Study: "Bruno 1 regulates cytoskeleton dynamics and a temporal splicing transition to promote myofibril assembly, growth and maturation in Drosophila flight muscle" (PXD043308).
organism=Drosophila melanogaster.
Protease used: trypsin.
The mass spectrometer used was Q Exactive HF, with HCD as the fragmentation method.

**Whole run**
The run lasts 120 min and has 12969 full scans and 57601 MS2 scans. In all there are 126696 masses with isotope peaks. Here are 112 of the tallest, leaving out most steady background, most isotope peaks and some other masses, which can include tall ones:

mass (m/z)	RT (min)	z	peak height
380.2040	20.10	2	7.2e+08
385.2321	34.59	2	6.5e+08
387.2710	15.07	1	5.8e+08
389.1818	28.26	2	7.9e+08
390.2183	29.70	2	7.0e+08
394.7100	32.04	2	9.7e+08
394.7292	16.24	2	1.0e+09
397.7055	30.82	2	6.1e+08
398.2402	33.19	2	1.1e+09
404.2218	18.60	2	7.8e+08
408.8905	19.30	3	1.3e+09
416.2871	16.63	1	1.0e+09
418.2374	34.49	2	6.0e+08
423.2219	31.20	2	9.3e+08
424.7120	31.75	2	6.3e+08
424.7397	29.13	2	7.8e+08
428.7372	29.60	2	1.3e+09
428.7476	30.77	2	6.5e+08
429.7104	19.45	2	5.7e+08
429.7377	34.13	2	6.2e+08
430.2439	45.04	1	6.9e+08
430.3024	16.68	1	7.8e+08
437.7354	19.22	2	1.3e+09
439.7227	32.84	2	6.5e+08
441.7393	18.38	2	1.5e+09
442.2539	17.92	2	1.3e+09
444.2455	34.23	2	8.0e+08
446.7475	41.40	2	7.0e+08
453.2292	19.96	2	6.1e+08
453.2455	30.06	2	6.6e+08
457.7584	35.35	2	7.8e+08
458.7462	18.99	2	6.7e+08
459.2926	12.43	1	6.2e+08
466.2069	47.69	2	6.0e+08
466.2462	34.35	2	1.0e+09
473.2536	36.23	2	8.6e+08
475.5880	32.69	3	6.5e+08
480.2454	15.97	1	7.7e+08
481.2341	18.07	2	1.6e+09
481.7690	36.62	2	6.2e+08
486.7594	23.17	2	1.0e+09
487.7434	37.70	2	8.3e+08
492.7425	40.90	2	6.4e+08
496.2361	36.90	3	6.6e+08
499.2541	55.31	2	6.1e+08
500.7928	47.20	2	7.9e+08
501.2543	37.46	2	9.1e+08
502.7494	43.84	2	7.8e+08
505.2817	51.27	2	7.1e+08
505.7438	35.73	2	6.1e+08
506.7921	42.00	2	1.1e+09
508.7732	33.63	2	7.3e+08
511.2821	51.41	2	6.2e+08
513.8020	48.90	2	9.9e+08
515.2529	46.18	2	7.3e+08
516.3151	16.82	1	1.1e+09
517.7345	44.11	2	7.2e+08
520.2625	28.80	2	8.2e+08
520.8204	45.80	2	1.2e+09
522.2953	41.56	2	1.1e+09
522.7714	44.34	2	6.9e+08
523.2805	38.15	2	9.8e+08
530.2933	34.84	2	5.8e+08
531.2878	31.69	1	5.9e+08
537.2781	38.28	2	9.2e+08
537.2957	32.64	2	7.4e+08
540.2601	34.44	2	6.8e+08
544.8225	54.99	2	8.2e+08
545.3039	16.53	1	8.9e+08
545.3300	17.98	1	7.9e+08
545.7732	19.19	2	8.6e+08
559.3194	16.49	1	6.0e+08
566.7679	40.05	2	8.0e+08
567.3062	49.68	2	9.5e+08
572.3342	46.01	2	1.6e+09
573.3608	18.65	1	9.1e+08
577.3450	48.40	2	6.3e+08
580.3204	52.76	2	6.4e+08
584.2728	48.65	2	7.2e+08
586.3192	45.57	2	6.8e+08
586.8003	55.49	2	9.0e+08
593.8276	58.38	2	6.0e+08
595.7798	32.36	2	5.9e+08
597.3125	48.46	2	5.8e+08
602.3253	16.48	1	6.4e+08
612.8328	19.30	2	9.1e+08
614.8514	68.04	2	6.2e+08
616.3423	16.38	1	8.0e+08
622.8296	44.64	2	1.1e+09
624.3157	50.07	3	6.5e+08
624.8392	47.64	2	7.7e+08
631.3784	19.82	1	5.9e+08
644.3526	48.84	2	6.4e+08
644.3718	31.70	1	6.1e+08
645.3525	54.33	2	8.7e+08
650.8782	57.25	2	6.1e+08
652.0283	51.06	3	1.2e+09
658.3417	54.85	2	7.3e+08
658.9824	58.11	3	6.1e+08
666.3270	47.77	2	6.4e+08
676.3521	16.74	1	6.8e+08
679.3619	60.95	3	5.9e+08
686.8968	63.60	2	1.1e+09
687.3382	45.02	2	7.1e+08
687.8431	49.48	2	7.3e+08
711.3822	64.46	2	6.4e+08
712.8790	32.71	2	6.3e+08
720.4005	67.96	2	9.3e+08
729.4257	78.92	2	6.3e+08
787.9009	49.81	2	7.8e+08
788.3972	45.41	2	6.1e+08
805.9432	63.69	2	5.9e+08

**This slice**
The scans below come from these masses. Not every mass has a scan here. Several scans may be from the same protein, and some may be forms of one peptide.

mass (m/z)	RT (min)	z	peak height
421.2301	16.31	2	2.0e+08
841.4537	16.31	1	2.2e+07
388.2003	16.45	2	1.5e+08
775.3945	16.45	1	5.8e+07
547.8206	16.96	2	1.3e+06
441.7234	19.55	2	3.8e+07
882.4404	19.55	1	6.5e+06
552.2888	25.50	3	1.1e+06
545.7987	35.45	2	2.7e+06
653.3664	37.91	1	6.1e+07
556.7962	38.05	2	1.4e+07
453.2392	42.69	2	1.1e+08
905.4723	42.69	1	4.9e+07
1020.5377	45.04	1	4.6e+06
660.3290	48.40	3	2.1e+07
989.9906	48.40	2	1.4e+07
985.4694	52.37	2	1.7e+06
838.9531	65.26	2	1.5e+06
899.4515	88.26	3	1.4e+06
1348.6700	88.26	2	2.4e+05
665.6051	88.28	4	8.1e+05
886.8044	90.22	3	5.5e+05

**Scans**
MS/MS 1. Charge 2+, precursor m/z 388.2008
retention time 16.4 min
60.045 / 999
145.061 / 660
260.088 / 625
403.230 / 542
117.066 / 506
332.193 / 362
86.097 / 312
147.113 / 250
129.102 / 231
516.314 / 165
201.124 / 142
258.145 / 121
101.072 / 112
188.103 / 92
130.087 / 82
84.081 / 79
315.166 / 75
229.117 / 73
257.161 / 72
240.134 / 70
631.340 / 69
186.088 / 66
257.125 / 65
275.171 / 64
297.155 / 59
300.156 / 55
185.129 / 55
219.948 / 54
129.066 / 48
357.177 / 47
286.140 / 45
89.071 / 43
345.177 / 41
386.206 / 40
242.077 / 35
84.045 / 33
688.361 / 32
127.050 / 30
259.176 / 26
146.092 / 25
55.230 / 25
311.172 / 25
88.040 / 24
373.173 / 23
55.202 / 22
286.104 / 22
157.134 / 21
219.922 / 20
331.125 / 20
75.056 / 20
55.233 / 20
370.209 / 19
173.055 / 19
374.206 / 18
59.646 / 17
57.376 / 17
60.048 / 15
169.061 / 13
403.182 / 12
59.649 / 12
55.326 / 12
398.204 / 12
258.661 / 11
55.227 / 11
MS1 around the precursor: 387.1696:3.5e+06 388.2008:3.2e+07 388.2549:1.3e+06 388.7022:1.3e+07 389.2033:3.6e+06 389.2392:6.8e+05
First choice: SGDLAGQK (confidence 0.99)
Source protein: dihydrolipoyllysine-residue acetyltransferase (Dlat, Q9VM14)
Marked peaks: y_1 (147.11), y_2 (275.17), y_3 (332.19), y_4 (403.23), y_5 (516.31), y_5^2 (258.66), y_6 (631.34), y_7 (688.36), b_2 (145.06), b_3 (260.09), b_4 (373.17), y_1-H2O (129.10), y_1-NH3 (130.09), y_2-H2O (257.16), y_2-NH3 (258.15), y_3-NH3 (315.17), y_4-NH3 (386.21), b_2-H2O (127.05), b_3-H2O (242.08), a_1 (60.05), a_2 (117.07), a_4 (345.18), AG internal (129.07), LA-CO internal (157.13), GD internal (173.06), LA internal (185.13), GQ internal (186.09), DL-CO internal (201.12), DL internal (229.12), AGQ internal (257.13), GDL internal (286.14), DLA internal (300.16), GDLA internal (357.18), LAGQ internal (370.21), imm Q-NH3 (84.05), imm K-NH3 (84.08), imm L/I (86.10), imm D (88.04), imm Q (101.07)

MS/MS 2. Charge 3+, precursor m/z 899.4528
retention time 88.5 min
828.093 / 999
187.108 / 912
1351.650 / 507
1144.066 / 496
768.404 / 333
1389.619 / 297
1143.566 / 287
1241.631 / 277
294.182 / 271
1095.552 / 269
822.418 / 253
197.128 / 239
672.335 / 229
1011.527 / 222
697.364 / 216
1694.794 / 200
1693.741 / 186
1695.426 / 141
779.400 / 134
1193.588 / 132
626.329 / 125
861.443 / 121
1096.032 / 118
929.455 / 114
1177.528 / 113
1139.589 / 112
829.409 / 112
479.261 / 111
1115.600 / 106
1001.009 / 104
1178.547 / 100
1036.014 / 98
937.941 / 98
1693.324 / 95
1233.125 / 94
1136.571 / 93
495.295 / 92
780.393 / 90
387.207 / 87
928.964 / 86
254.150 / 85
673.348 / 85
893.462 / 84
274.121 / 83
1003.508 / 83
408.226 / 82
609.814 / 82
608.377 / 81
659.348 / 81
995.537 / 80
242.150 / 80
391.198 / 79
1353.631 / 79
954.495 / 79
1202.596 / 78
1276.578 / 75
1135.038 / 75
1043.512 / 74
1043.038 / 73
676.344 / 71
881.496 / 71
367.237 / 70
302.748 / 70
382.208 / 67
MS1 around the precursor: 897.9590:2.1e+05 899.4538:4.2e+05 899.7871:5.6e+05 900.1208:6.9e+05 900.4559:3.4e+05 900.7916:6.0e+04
First choice: DVPVGQLLC(+57.02)IIVPDQGSVAAFANFK + a calcium ion in place of two protons (+37.947 Da) (site open) (confidence 0.90)
Source protein: dihydrolipoyllysine-residue acetyltransferase (Dlat, Q9VM14)
Marked peaks: y_2 (294.18), y_3 (408.23), y_4 (479.26), y_5 (626.33), y_6 (697.36), y_7 (768.40), y_9 (954.50), y_10 (1011.53), y_11 (1139.59), y_13 (1389.62), y_17^2 (937.94), y_21^2 (1143.57), y_23^2 (1241.63), y_23^3 (828.09), y_3-NH3 (391.20), y_21-NH3^2 (1135.04), y_23-NH3^2 (1233.13), a_2 (187.11), precursor-H2O^3 (893.46), VAA internal (242.15), PVG internal (254.15), PVGQ internal (382.21), LLC(+57.02) internal (387.21), PVGQL internal (495.30), PVGQLL internal (608.38), y_21^2 13C (1144.07)

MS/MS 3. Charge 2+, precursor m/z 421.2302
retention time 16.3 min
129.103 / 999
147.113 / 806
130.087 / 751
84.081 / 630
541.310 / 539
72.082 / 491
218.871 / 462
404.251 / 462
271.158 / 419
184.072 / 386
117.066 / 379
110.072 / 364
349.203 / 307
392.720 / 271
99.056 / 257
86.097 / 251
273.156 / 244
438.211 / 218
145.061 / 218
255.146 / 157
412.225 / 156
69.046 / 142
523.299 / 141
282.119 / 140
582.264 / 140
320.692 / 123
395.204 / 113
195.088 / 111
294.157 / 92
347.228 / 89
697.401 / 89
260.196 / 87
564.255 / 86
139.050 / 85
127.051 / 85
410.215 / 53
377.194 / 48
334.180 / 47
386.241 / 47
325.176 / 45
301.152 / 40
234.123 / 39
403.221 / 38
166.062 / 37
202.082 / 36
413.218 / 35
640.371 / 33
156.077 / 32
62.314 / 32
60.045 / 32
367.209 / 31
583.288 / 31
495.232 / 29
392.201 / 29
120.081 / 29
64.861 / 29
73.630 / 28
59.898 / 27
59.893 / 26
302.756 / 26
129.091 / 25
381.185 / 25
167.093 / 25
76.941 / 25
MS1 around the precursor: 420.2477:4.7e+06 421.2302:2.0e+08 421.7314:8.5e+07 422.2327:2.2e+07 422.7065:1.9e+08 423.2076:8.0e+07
First choice: GSGVHGSIK (confidence 0.99)
Source protein: dihydrolipoyllysine-residue acetyltransferase (Dlat, Q9VM14)
Marked peaks: y_1 (147.11), y_2 (260.20), y_3 (347.23), y_4 (404.25), y_5 (541.31), y_5^2 (271.16), y_6 (640.37), y_6^2 (320.69), y_7 (697.40), y_7^2 (349.20), y_8^2 (392.72), b_2 (145.06), b_3 (202.08), b_4 (301.15), b_5 (438.21), b_6 (495.23), b_7 (582.26), y_1-H2O (129.10), y_1-NH3 (130.09), y_4-H2O (386.24), y_5-H2O (523.30), b_2-H2O (127.05), b_3-H2O (184.07), b_7-H2O (564.26), a_2 (117.07), a_4 (273.16), a_5 (410.22), precursor-H2O^2 (412.23), HG-CO internal (167.09), HG internal (195.09), HGS internal (282.12), GVH internal (294.16), HGSI internal (395.20), imm S (60.05), imm V (72.08), imm K-NH3 (84.08), imm L/I (86.10), imm H (110.07)

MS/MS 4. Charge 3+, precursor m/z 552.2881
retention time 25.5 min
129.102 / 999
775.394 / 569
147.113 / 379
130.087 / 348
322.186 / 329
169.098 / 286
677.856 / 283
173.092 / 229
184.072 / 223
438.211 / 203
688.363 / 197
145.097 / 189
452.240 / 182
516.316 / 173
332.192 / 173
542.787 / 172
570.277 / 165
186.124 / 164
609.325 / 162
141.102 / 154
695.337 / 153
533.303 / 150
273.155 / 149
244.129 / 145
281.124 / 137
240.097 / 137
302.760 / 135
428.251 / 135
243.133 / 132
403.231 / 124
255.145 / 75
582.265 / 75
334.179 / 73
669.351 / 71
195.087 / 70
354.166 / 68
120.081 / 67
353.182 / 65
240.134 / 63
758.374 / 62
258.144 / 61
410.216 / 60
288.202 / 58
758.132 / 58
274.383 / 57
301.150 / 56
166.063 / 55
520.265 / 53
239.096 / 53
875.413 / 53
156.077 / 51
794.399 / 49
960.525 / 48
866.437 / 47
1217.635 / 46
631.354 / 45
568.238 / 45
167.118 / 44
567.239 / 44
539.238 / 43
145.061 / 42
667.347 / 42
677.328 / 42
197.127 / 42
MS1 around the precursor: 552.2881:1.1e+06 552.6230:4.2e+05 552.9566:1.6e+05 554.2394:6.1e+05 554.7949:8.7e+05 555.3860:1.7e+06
Relative to scan 3, this peptide measures about 813.40 Da heavier. Shared peaks include that scan's b_2, b_4, b_5, b_7 and y_1. Moved by the same mass, divided by the ion's charge: that scan's y_4 to 1217.64 (y_12 here), y_5^2 to 677.86 (y_13^2 here).
First choice: GSGVHGSIK(+57.02)SGDLAGQK (confidence 0.90)
Source protein: dihydrolipoyllysine-residue acetyltransferase (Dlat, Q9VM14)
Marked peaks: y_1 (147.11), y_3 (332.19), y_4 (403.23), y_5 (516.32), y_7 (688.36), y_8 (775.39), y_9 (960.53), y_12 (1217.64), y_12^2 (609.33), y_13^2 (677.86), b_2 (145.06), b_4 (301.15), b_5 (438.21), b_7 (582.27), b_8 (695.34), b_12^2 (570.28), y_1-H2O (129.10), y_1-NH3 (130.09), y_2-NH3 (258.14), y_8-NH3 (758.37), y_13-NH3^2 (669.35), b_3-H2O (184.07), b_8-H2O (677.33), a_4 (273.16), a_5 (410.22), HG internal (195.09), SGV internal (244.13)

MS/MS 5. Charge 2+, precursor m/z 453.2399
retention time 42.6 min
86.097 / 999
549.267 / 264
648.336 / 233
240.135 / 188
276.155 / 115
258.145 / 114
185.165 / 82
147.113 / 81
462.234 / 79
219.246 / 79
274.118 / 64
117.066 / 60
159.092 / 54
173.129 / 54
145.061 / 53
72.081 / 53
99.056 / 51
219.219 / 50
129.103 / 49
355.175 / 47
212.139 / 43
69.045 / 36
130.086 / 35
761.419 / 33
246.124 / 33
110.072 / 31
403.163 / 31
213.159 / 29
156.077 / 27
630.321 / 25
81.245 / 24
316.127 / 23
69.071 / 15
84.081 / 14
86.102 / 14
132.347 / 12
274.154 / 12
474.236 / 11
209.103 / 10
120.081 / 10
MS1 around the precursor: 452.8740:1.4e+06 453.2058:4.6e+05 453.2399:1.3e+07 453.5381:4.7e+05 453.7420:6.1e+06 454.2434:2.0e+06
First choice: GSIVSWEK (confidence 0.99)
Source protein: dihydrolipoyllysine-residue acetyltransferase (Dlat, Q9VM14)
Marked peaks: y_1 (147.11), y_2 (276.16), y_3 (462.23), y_4 (549.27), y_5 (648.34), y_6 (761.42), b_2 (145.06), b_3 (258.15), b_6 (630.32), y_1-H2O (129.10), y_1-NH3 (130.09), b_3-H2O (240.14), a_2 (117.07), IV-CO internal (185.17), IV internal (213.16), SW-CO internal (246.12), SW internal (274.12), WE internal (316.13), SWE internal (403.16), imm V (72.08), imm K-NH3 (84.08), imm L/I (86.10), imm W (159.09)

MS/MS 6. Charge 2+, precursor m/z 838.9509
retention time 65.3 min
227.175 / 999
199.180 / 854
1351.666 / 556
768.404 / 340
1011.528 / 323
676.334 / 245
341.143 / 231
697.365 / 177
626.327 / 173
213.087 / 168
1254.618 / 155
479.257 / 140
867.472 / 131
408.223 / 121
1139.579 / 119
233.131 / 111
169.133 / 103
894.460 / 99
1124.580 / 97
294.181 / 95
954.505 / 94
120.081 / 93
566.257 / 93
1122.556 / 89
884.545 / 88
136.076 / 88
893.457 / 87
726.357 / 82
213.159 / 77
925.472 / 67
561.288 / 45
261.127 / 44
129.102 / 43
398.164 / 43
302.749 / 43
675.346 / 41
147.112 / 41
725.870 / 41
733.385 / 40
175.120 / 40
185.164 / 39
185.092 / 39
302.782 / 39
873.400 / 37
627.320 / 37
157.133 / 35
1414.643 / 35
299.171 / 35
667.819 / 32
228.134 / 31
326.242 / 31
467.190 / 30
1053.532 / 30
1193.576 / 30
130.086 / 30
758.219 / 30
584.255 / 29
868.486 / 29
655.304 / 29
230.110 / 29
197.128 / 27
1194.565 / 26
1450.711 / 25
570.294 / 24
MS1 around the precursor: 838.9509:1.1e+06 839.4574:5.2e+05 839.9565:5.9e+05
Against scan 2, this peptide measures about 1019.45 Da lighter. The peaks in common include scan 2's y_3, y_4, y_5, y_6, y_7, y_9, y_10 and y_11.
First choice: IIVPDQGSVAAFANFK (confidence 0.99)
Source protein: dihydrolipoyllysine-residue acetyltransferase (Dlat, Q9VM14)
Marked peaks: y_1 (147.11), y_2 (294.18), y_3 (408.22), y_4 (479.26), y_5 (626.33), y_6 (697.37), y_7 (768.40), y_8 (867.47), y_9 (954.51), y_10 (1011.53), y_11 (1139.58), y_11^2 (570.29), y_12 (1254.62), y_13 (1351.67), y_13^2 (676.33), y_14 (1450.71), y_14^2 (725.87), b_2 (227.18), b_3 (326.24), y_1-H2O (129.10), y_1-NH3 (130.09), y_11-NH3 (1122.56), y_11-H2O^2 (561.29), y_13-NH3^2 (667.82), a_2 (199.18), VP-CO internal (169.13), PD-CO internal (185.09), IV-CO internal (185.16), VP internal (197.13), PD internal (213.09), IV internal (213.16), PDQ internal (341.14), PDQG internal (398.16), imm F (120.08)

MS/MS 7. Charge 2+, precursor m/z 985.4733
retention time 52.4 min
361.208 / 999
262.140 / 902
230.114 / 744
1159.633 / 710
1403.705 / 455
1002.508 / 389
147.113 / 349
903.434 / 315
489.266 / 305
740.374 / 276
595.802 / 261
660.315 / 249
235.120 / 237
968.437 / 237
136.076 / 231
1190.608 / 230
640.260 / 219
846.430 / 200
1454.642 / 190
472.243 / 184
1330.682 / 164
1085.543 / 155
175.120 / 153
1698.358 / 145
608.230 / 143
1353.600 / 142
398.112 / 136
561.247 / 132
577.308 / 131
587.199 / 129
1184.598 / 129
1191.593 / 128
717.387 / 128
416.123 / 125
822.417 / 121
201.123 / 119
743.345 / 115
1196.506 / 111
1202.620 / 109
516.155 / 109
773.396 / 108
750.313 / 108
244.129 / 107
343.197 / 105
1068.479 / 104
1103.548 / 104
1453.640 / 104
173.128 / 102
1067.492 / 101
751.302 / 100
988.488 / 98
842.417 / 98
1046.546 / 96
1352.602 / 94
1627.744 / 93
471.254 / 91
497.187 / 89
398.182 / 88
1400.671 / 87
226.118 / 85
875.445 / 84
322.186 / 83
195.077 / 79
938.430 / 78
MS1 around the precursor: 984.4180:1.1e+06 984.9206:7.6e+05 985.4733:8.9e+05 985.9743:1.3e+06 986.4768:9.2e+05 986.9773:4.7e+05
First choice: TQLPHYYVTVQC(+47.98)QVDK (confidence 0.90)
Source protein: dihydrolipoyllysine-residue acetyltransferase (Dlat, Q9VM14)
Marked peaks: y_1 (147.11), y_2 (262.14), y_3 (361.21), y_4 (489.27), y_5 (640.26), y_8 (968.44), y_9 (1067.49), y_13 (1627.74), b_2 (230.11), b_3 (343.20), b_5 (577.31), b_6 (740.37), b_7 (903.43), b_8 (1002.51), b_9 (1103.55), b_10 (1202.62), b_11 (1330.68), y_2-H2O (244.13), y_4-H2O (471.25), y_4-NH3 (472.24), y_6-H2O (750.31), b_9-H2O (1085.54), b_10-H2O (1184.60), a_7 (875.45), VT-CO internal (173.13), VT internal (201.12), PH internal (235.12), PHY internal (398.18), PHYY internal (561.25), PHYYV internal (660.32), imm Y (136.08)

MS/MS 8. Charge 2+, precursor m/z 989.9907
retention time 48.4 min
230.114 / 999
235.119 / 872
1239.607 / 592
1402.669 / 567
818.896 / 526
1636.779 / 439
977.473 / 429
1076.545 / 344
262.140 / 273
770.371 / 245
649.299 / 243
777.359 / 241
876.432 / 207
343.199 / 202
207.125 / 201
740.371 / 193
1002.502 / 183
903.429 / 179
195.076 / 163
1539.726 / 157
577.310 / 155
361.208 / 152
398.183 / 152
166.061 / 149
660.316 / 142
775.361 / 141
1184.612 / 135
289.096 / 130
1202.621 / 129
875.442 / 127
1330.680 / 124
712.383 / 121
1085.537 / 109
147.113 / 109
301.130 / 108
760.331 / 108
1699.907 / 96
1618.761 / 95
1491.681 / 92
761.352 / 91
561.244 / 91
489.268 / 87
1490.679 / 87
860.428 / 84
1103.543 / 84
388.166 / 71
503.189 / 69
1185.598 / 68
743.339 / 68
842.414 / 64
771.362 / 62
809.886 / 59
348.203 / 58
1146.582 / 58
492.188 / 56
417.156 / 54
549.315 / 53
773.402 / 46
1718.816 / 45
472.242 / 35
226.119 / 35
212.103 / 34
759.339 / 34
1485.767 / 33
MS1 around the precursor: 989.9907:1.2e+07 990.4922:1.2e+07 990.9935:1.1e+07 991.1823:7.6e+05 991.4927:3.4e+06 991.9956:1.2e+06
Relative to scan 7, the neutral mass is about 9.03 Da heavier. Shared peaks include that scan's b_8, b_9, b_10, b_11, y_1, y_2, y_3 and y_4. Shifted by that mass: scan 7's y_5 to 649.30, y_8 to 977.47, y_9 to 1076.55, y_13 to 1636.78.
First choice: TQLPHYYVTVQC(+57.02)QVDK (confidence 0.99)
Source protein: dihydrolipoyllysine-residue acetyltransferase (Dlat, Q9VM14)
Marked peaks: y_1 (147.11), y_2 (262.14), y_3 (361.21), y_4 (489.27), y_5 (649.30), y_6 (777.36), y_7 (876.43), y_8 (977.47), y_9 (1076.55), y_10 (1239.61), y_11 (1402.67), y_12 (1539.73), y_12^2 (770.37), y_13 (1636.78), y_13^2 (818.90), y_14^2 (875.44), b_2 (230.11), b_3 (343.20), b_5 (577.31), b_6 (740.37), b_7 (903.43), b_8 (1002.50), b_9 (1103.54), b_10 (1202.62), b_11 (1330.68), b_13 (1618.76), b_13^2 (809.89), y_4-NH3 (472.24), y_6-H2O (759.34), y_6-NH3 (760.33), y_12-H2O^2 (761.35), b_2-H2O (212.10), b_9-H2O (1085.54), b_10-H2O (1184.61), b_10-NH3 (1185.60), a_5 (549.32), a_6 (712.38), PH-CO internal (207.13), PH internal (235.12), QC(+57.02) internal (289.10), HY internal (301.13), LPH internal (348.20), VQC(+57.02) internal (388.17), PHY internal (398.18), QC(+57.02)Q internal (417.16), C(+57.02)QVD internal (503.19), PHYY internal (561.24), PHYYV internal (660.32)

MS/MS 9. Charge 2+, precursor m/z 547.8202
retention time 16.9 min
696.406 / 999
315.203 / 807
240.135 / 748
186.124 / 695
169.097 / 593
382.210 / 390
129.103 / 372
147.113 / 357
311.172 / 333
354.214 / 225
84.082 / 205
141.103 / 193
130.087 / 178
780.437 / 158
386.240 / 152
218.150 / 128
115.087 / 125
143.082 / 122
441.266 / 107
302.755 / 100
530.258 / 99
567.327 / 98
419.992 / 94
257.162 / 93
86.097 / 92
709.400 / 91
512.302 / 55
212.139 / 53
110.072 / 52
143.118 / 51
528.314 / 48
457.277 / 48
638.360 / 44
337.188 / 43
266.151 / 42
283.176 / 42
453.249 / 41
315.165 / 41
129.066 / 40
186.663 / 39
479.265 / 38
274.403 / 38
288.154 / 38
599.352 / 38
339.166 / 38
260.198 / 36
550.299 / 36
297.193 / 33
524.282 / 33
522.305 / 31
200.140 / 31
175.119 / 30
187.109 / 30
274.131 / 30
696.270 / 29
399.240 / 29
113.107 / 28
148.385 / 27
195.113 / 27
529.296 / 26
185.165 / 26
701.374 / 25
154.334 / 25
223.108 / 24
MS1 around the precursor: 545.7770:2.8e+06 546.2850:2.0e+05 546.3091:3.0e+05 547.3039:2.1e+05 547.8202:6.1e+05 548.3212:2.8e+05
First choice: no reliable match

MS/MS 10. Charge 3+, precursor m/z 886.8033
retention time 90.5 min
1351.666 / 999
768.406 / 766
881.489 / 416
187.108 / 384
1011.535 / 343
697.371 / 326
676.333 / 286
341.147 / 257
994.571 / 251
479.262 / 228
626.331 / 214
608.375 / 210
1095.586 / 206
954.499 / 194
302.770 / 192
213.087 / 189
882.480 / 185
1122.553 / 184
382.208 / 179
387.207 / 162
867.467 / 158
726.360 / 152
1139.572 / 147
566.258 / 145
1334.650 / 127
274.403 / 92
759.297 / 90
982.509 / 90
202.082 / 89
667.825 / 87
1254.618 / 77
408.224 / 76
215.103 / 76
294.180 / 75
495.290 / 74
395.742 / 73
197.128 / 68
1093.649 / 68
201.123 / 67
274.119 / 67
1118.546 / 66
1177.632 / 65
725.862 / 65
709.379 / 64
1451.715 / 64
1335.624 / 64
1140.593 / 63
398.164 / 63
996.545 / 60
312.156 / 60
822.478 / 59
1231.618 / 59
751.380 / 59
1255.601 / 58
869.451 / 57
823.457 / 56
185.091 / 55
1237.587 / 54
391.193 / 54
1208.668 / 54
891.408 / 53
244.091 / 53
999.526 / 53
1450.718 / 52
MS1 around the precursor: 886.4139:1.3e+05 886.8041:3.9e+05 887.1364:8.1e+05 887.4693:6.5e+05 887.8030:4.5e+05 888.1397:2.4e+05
Compared with scan 2, this peptide measures about 37.95 Da lighter. The peaks in common include scan 2's y_3, y_4, y_5, y_6, y_7, y_9, y_10 and y_11. Shifted by that mass: that scan's y_13 to 1351.67.
First choice: DVPVGQLLC(+57.02)IIVPDQGSVAAFANFK (confidence 0.99)
Source protein: dihydrolipoyllysine-residue acetyltransferase (Dlat, Q9VM14)
Marked peaks: y_2 (294.18), y_3 (408.22), y_4 (479.26), y_5 (626.33), y_6 (697.37), y_7 (768.41), y_8 (867.47), y_9 (954.50), y_10 (1011.54), y_11 (1139.57), y_12 (1254.62), y_13 (1351.67), y_13^2 (676.33), y_14 (1450.72), y_14^2 (725.86), b_2 (215.10), b_3 (312.16), b_7 (709.38), b_8 (822.48), b_9 (982.51), b_10 (1095.59), b_11 (1208.67), y_3-NH3 (391.19), y_7-NH3 (751.38), y_11-NH3 (1122.55), y_12-NH3 (1237.59), y_13-NH3 (1334.65), y_13-NH3^2 (667.83), a_2 (187.11), PD-CO internal (185.09), VP internal (197.13), PD internal (213.09), DQ internal (244.09), PDQ internal (341.15), PVGQ internal (382.21), LLC(+57.02) internal (387.21), PDQG internal (398.16), PVGQL internal (495.29), PVGQLL internal (608.38), y_14 13C (1451.72)

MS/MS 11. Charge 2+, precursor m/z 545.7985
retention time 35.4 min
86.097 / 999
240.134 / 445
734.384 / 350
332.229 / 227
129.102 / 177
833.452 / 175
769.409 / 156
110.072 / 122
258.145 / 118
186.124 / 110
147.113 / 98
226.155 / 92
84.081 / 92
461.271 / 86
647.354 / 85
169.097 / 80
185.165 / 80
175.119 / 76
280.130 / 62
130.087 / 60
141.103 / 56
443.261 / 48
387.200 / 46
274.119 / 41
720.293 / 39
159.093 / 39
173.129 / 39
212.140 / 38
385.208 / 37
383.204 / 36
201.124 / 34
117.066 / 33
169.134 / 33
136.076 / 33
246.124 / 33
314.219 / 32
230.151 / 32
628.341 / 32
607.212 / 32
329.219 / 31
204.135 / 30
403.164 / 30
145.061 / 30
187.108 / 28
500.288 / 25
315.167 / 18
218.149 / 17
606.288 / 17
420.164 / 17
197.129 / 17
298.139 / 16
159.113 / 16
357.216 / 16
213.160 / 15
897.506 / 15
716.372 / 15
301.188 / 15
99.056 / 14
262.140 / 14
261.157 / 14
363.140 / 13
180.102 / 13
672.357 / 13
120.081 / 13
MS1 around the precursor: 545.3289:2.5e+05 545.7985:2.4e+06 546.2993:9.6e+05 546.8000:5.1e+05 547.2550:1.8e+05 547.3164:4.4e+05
Against scan 5, the neutral mass is about 185.12 Da heavier. Recurring here: that scan's b_2, b_3 and y_1. Shifted by that mass: that scan's y_2 to 461.27 (y_3 here), y_3 to 647.35 (y_4 here), y_4 to 734.38 (y_5 here), y_5 to 833.45 (y_6 here).
First choice: GSIVSWEK(+57.02)K (confidence 0.75); other (confidence 0.25)
Source protein: dihydrolipoyllysine-residue acetyltransferase (Dlat, Q9VM14), if the peptide is right
Marked peaks: y_1 (147.11), y_2 (332.23), y_3 (461.27), y_4 (647.35), y_5 (734.38), y_6 (833.45), b_2 (145.06), b_3 (258.15), b_4 (357.22), y_1-H2O (129.10), y_1-NH3 (130.09), y_2-H2O (314.22), y_3-H2O (443.26), y_5-H2O (716.37), b_3-H2O (240.13), a_2 (117.07), a_3 (230.15), a_4 (329.22), VS-CO internal (159.11), VS-H2O internal (169.10), SI-CO internal (173.13), IV-CO internal (185.17), VS internal (187.11), SI internal (201.12), IV internal (213.16), SW-CO internal (246.12), SW internal (274.12), EK(+57.02) internal (315.17), SWE internal (403.16), imm K-NH3 (84.08), imm L/I (86.10), imm W (159.09)

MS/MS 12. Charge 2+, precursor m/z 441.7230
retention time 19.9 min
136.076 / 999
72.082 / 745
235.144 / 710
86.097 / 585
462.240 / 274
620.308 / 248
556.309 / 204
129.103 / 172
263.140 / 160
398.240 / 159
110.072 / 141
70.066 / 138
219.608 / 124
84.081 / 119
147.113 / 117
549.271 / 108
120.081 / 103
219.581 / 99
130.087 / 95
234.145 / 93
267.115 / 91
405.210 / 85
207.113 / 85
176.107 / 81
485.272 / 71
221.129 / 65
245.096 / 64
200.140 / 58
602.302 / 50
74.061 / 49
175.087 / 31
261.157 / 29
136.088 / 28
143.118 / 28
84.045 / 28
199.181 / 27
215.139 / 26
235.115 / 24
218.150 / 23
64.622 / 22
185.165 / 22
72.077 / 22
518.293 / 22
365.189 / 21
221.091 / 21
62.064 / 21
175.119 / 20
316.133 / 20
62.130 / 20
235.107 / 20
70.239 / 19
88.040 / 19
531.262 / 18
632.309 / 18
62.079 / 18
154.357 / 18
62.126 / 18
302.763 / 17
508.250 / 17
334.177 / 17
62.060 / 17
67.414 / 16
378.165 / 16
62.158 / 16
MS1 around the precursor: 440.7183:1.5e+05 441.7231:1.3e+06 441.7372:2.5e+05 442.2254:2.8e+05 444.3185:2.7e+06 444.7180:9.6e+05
First choice: VYASPM(+15.99)AK (confidence 0.99)
Source protein: dihydrolipoyllysine-residue acetyltransferase (Dlat, Q9VM14)
Marked peaks: y_1 (147.11), y_2 (218.15), y_3 (365.19), y_4 (462.24), y_5 (549.27), y_6 (620.31), b_2 (263.14), b_3 (334.18), y_1-H2O (129.10), y_1-NH3 (130.09), y_2-H2O (200.14), y_4-CH4SO (398.24), y_5-CH4SO (485.27), y_5-H2O (531.26), y_6-CH4SO (556.31), y_6-H2O (602.30), a_2 (235.14), YA-CO internal (207.11), YA internal (235.11), PM(+15.99) internal (245.10), PM(+15.99)A internal (316.13), imm P (70.07), imm V (72.08), imm K-NH3 (84.08), imm Y (136.08)

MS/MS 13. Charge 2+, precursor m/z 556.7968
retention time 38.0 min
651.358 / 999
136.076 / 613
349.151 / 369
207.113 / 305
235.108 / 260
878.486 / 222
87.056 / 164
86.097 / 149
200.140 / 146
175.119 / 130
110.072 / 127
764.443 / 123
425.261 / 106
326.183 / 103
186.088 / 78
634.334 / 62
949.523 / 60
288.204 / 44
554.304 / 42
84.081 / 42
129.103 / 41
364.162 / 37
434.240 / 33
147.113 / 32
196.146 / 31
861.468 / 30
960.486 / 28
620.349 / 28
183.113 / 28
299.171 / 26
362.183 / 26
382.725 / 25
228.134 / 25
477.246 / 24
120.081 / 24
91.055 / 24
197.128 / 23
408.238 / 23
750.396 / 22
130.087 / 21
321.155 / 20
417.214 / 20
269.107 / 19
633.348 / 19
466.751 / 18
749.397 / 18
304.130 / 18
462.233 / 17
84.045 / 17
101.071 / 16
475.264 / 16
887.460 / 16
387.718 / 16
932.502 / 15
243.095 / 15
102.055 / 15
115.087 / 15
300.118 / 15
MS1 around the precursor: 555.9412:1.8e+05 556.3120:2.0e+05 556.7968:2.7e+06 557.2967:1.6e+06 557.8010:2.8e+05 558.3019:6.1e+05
First choice: YANLPEHIR (confidence 0.99)
Source protein: dihydrolipoyllysine-residue acetyltransferase (Dlat, Q9VM14)
Marked peaks: y_1 (175.12), y_2 (288.20), y_3 (425.26), y_4 (554.30), y_5 (651.36), y_5^2 (326.18), y_6 (764.44), y_6^2 (382.73), y_7 (878.49), y_8 (949.52), y_8^2 (475.26), b_2 (235.11), b_3 (349.15), b_4 (462.23), y_3-NH3 (408.24), y_5-H2O (633.35), y_5-NH3 (634.33), y_8-NH3 (932.50), y_8-NH3^2 (466.75), a_2 (207.11), a_3 (321.16), a_4 (434.24), AN internal (186.09), NL-CO internal (200.14), NL internal (228.13), ANL internal (299.17), PEH internal (364.16), LPEH internal (477.25), imm E-H2O (84.05), imm L/I (86.10), imm N (87.06), imm E (102.06), imm H (110.07), imm Y (136.08)

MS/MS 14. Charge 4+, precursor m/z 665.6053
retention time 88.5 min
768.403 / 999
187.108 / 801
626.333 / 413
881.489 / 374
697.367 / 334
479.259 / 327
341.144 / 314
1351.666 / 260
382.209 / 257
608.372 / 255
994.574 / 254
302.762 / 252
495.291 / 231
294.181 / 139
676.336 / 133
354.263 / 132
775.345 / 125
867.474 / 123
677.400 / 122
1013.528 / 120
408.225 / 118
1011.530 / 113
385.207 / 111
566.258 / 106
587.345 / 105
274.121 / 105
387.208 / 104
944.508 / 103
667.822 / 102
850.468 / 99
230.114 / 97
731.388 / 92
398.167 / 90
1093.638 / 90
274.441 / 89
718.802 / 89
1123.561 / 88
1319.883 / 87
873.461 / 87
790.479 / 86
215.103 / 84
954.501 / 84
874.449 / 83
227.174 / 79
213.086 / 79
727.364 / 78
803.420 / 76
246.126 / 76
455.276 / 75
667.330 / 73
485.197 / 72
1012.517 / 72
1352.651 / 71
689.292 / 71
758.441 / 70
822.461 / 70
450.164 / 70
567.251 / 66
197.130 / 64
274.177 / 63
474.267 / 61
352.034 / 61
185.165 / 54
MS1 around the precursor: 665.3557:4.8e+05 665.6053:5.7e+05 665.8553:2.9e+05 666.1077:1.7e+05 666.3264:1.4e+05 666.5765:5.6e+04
First choice: DVPVGQLLC(+57.02)IIVPDQGSVAAFANFK with an M+1 precursor (confidence 0.98)
Source protein: dihydrolipoyllysine-residue acetyltransferase (Dlat, Q9VM14)
Marked peaks: y_2 (294.18), y_3 (408.23), y_4 (479.26), y_5 (626.33), y_6 (697.37), y_7 (768.40), y_8 (867.47), y_9 (954.50), y_10 (1011.53), y_13 (1351.67), y_13^2 (676.34), b_2 (215.10), y_13-H2O^2 (667.33), y_13-NH3^2 (667.82), a_2 (187.11), VP internal (197.13), PD internal (213.09), LL internal (227.17), LC(+57.02)-CO internal (246.13), LC(+57.02) internal (274.12), PDQ internal (341.14), PVGQ internal (382.21), LLC(+57.02) internal (387.21), PDQG internal (398.17), PDQGS internal (485.20), PVGQL internal (495.29)

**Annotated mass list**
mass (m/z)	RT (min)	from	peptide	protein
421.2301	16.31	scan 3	GSGVHGSIK	Dlat
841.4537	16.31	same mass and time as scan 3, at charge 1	GSGVHGSIK	Dlat
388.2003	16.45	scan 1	SGDLAGQK	Dlat
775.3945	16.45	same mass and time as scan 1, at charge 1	SGDLAGQK	Dlat
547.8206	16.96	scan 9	unknown	-
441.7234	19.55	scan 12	VYASPM(+15.99)AK	Dlat
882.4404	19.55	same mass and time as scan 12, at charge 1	VYASPM(+15.99)AK	Dlat
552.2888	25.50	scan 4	GSGVHGSIK(+57.02)SGDLAGQK	Dlat
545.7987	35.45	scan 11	GSIVSWEK(+57.02)K (uncertain)	Dlat, if the peptide is right
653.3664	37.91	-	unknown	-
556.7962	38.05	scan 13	YANLPEHIR	Dlat
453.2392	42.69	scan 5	GSIVSWEK	Dlat
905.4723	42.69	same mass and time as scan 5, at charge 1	GSIVSWEK	Dlat
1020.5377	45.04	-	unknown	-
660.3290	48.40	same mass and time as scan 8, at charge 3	TQLPHYYVTVQC(+57.02)QVDK	Dlat
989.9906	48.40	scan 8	TQLPHYYVTVQC(+57.02)QVDK	Dlat
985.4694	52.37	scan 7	TQLPHYYVTVQC(+47.98)QVDK	Dlat
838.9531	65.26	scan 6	IIVPDQGSVAAFANFK	Dlat
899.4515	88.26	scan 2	DVPVGQLLC(+57.02)IIVPDQGSVAAFANFK and a calcium ion in place of two protons (+37.947 Da), position not fixed by the fragments	Dlat
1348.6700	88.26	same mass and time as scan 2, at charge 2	DVPVGQLLC(+57.02)IIVPDQGSVAAFANFK with a calcium ion in place of two protons (+37.947 Da); the site is not settled	Dlat
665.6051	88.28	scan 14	DVPVGQLLC(+57.02)IIVPDQGSVAAFANFK with an M+1 precursor	Dlat
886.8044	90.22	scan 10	DVPVGQLLC(+57.02)IIVPDQGSVAAFANFK	Dlat

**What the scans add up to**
- Scans 1, 2, 3, 4, 5, 6, 7, 8, 10, 12, 13 and 14: 9 peptides of dihydrolipoyllysine-residue acetyltransferase (Dlat, Q9VM14). These scans cover residues 74-82, 95-102, 145-169, 225-232, 246-262 and 304-319 of its 512 residues. Scan 11 may belong here too.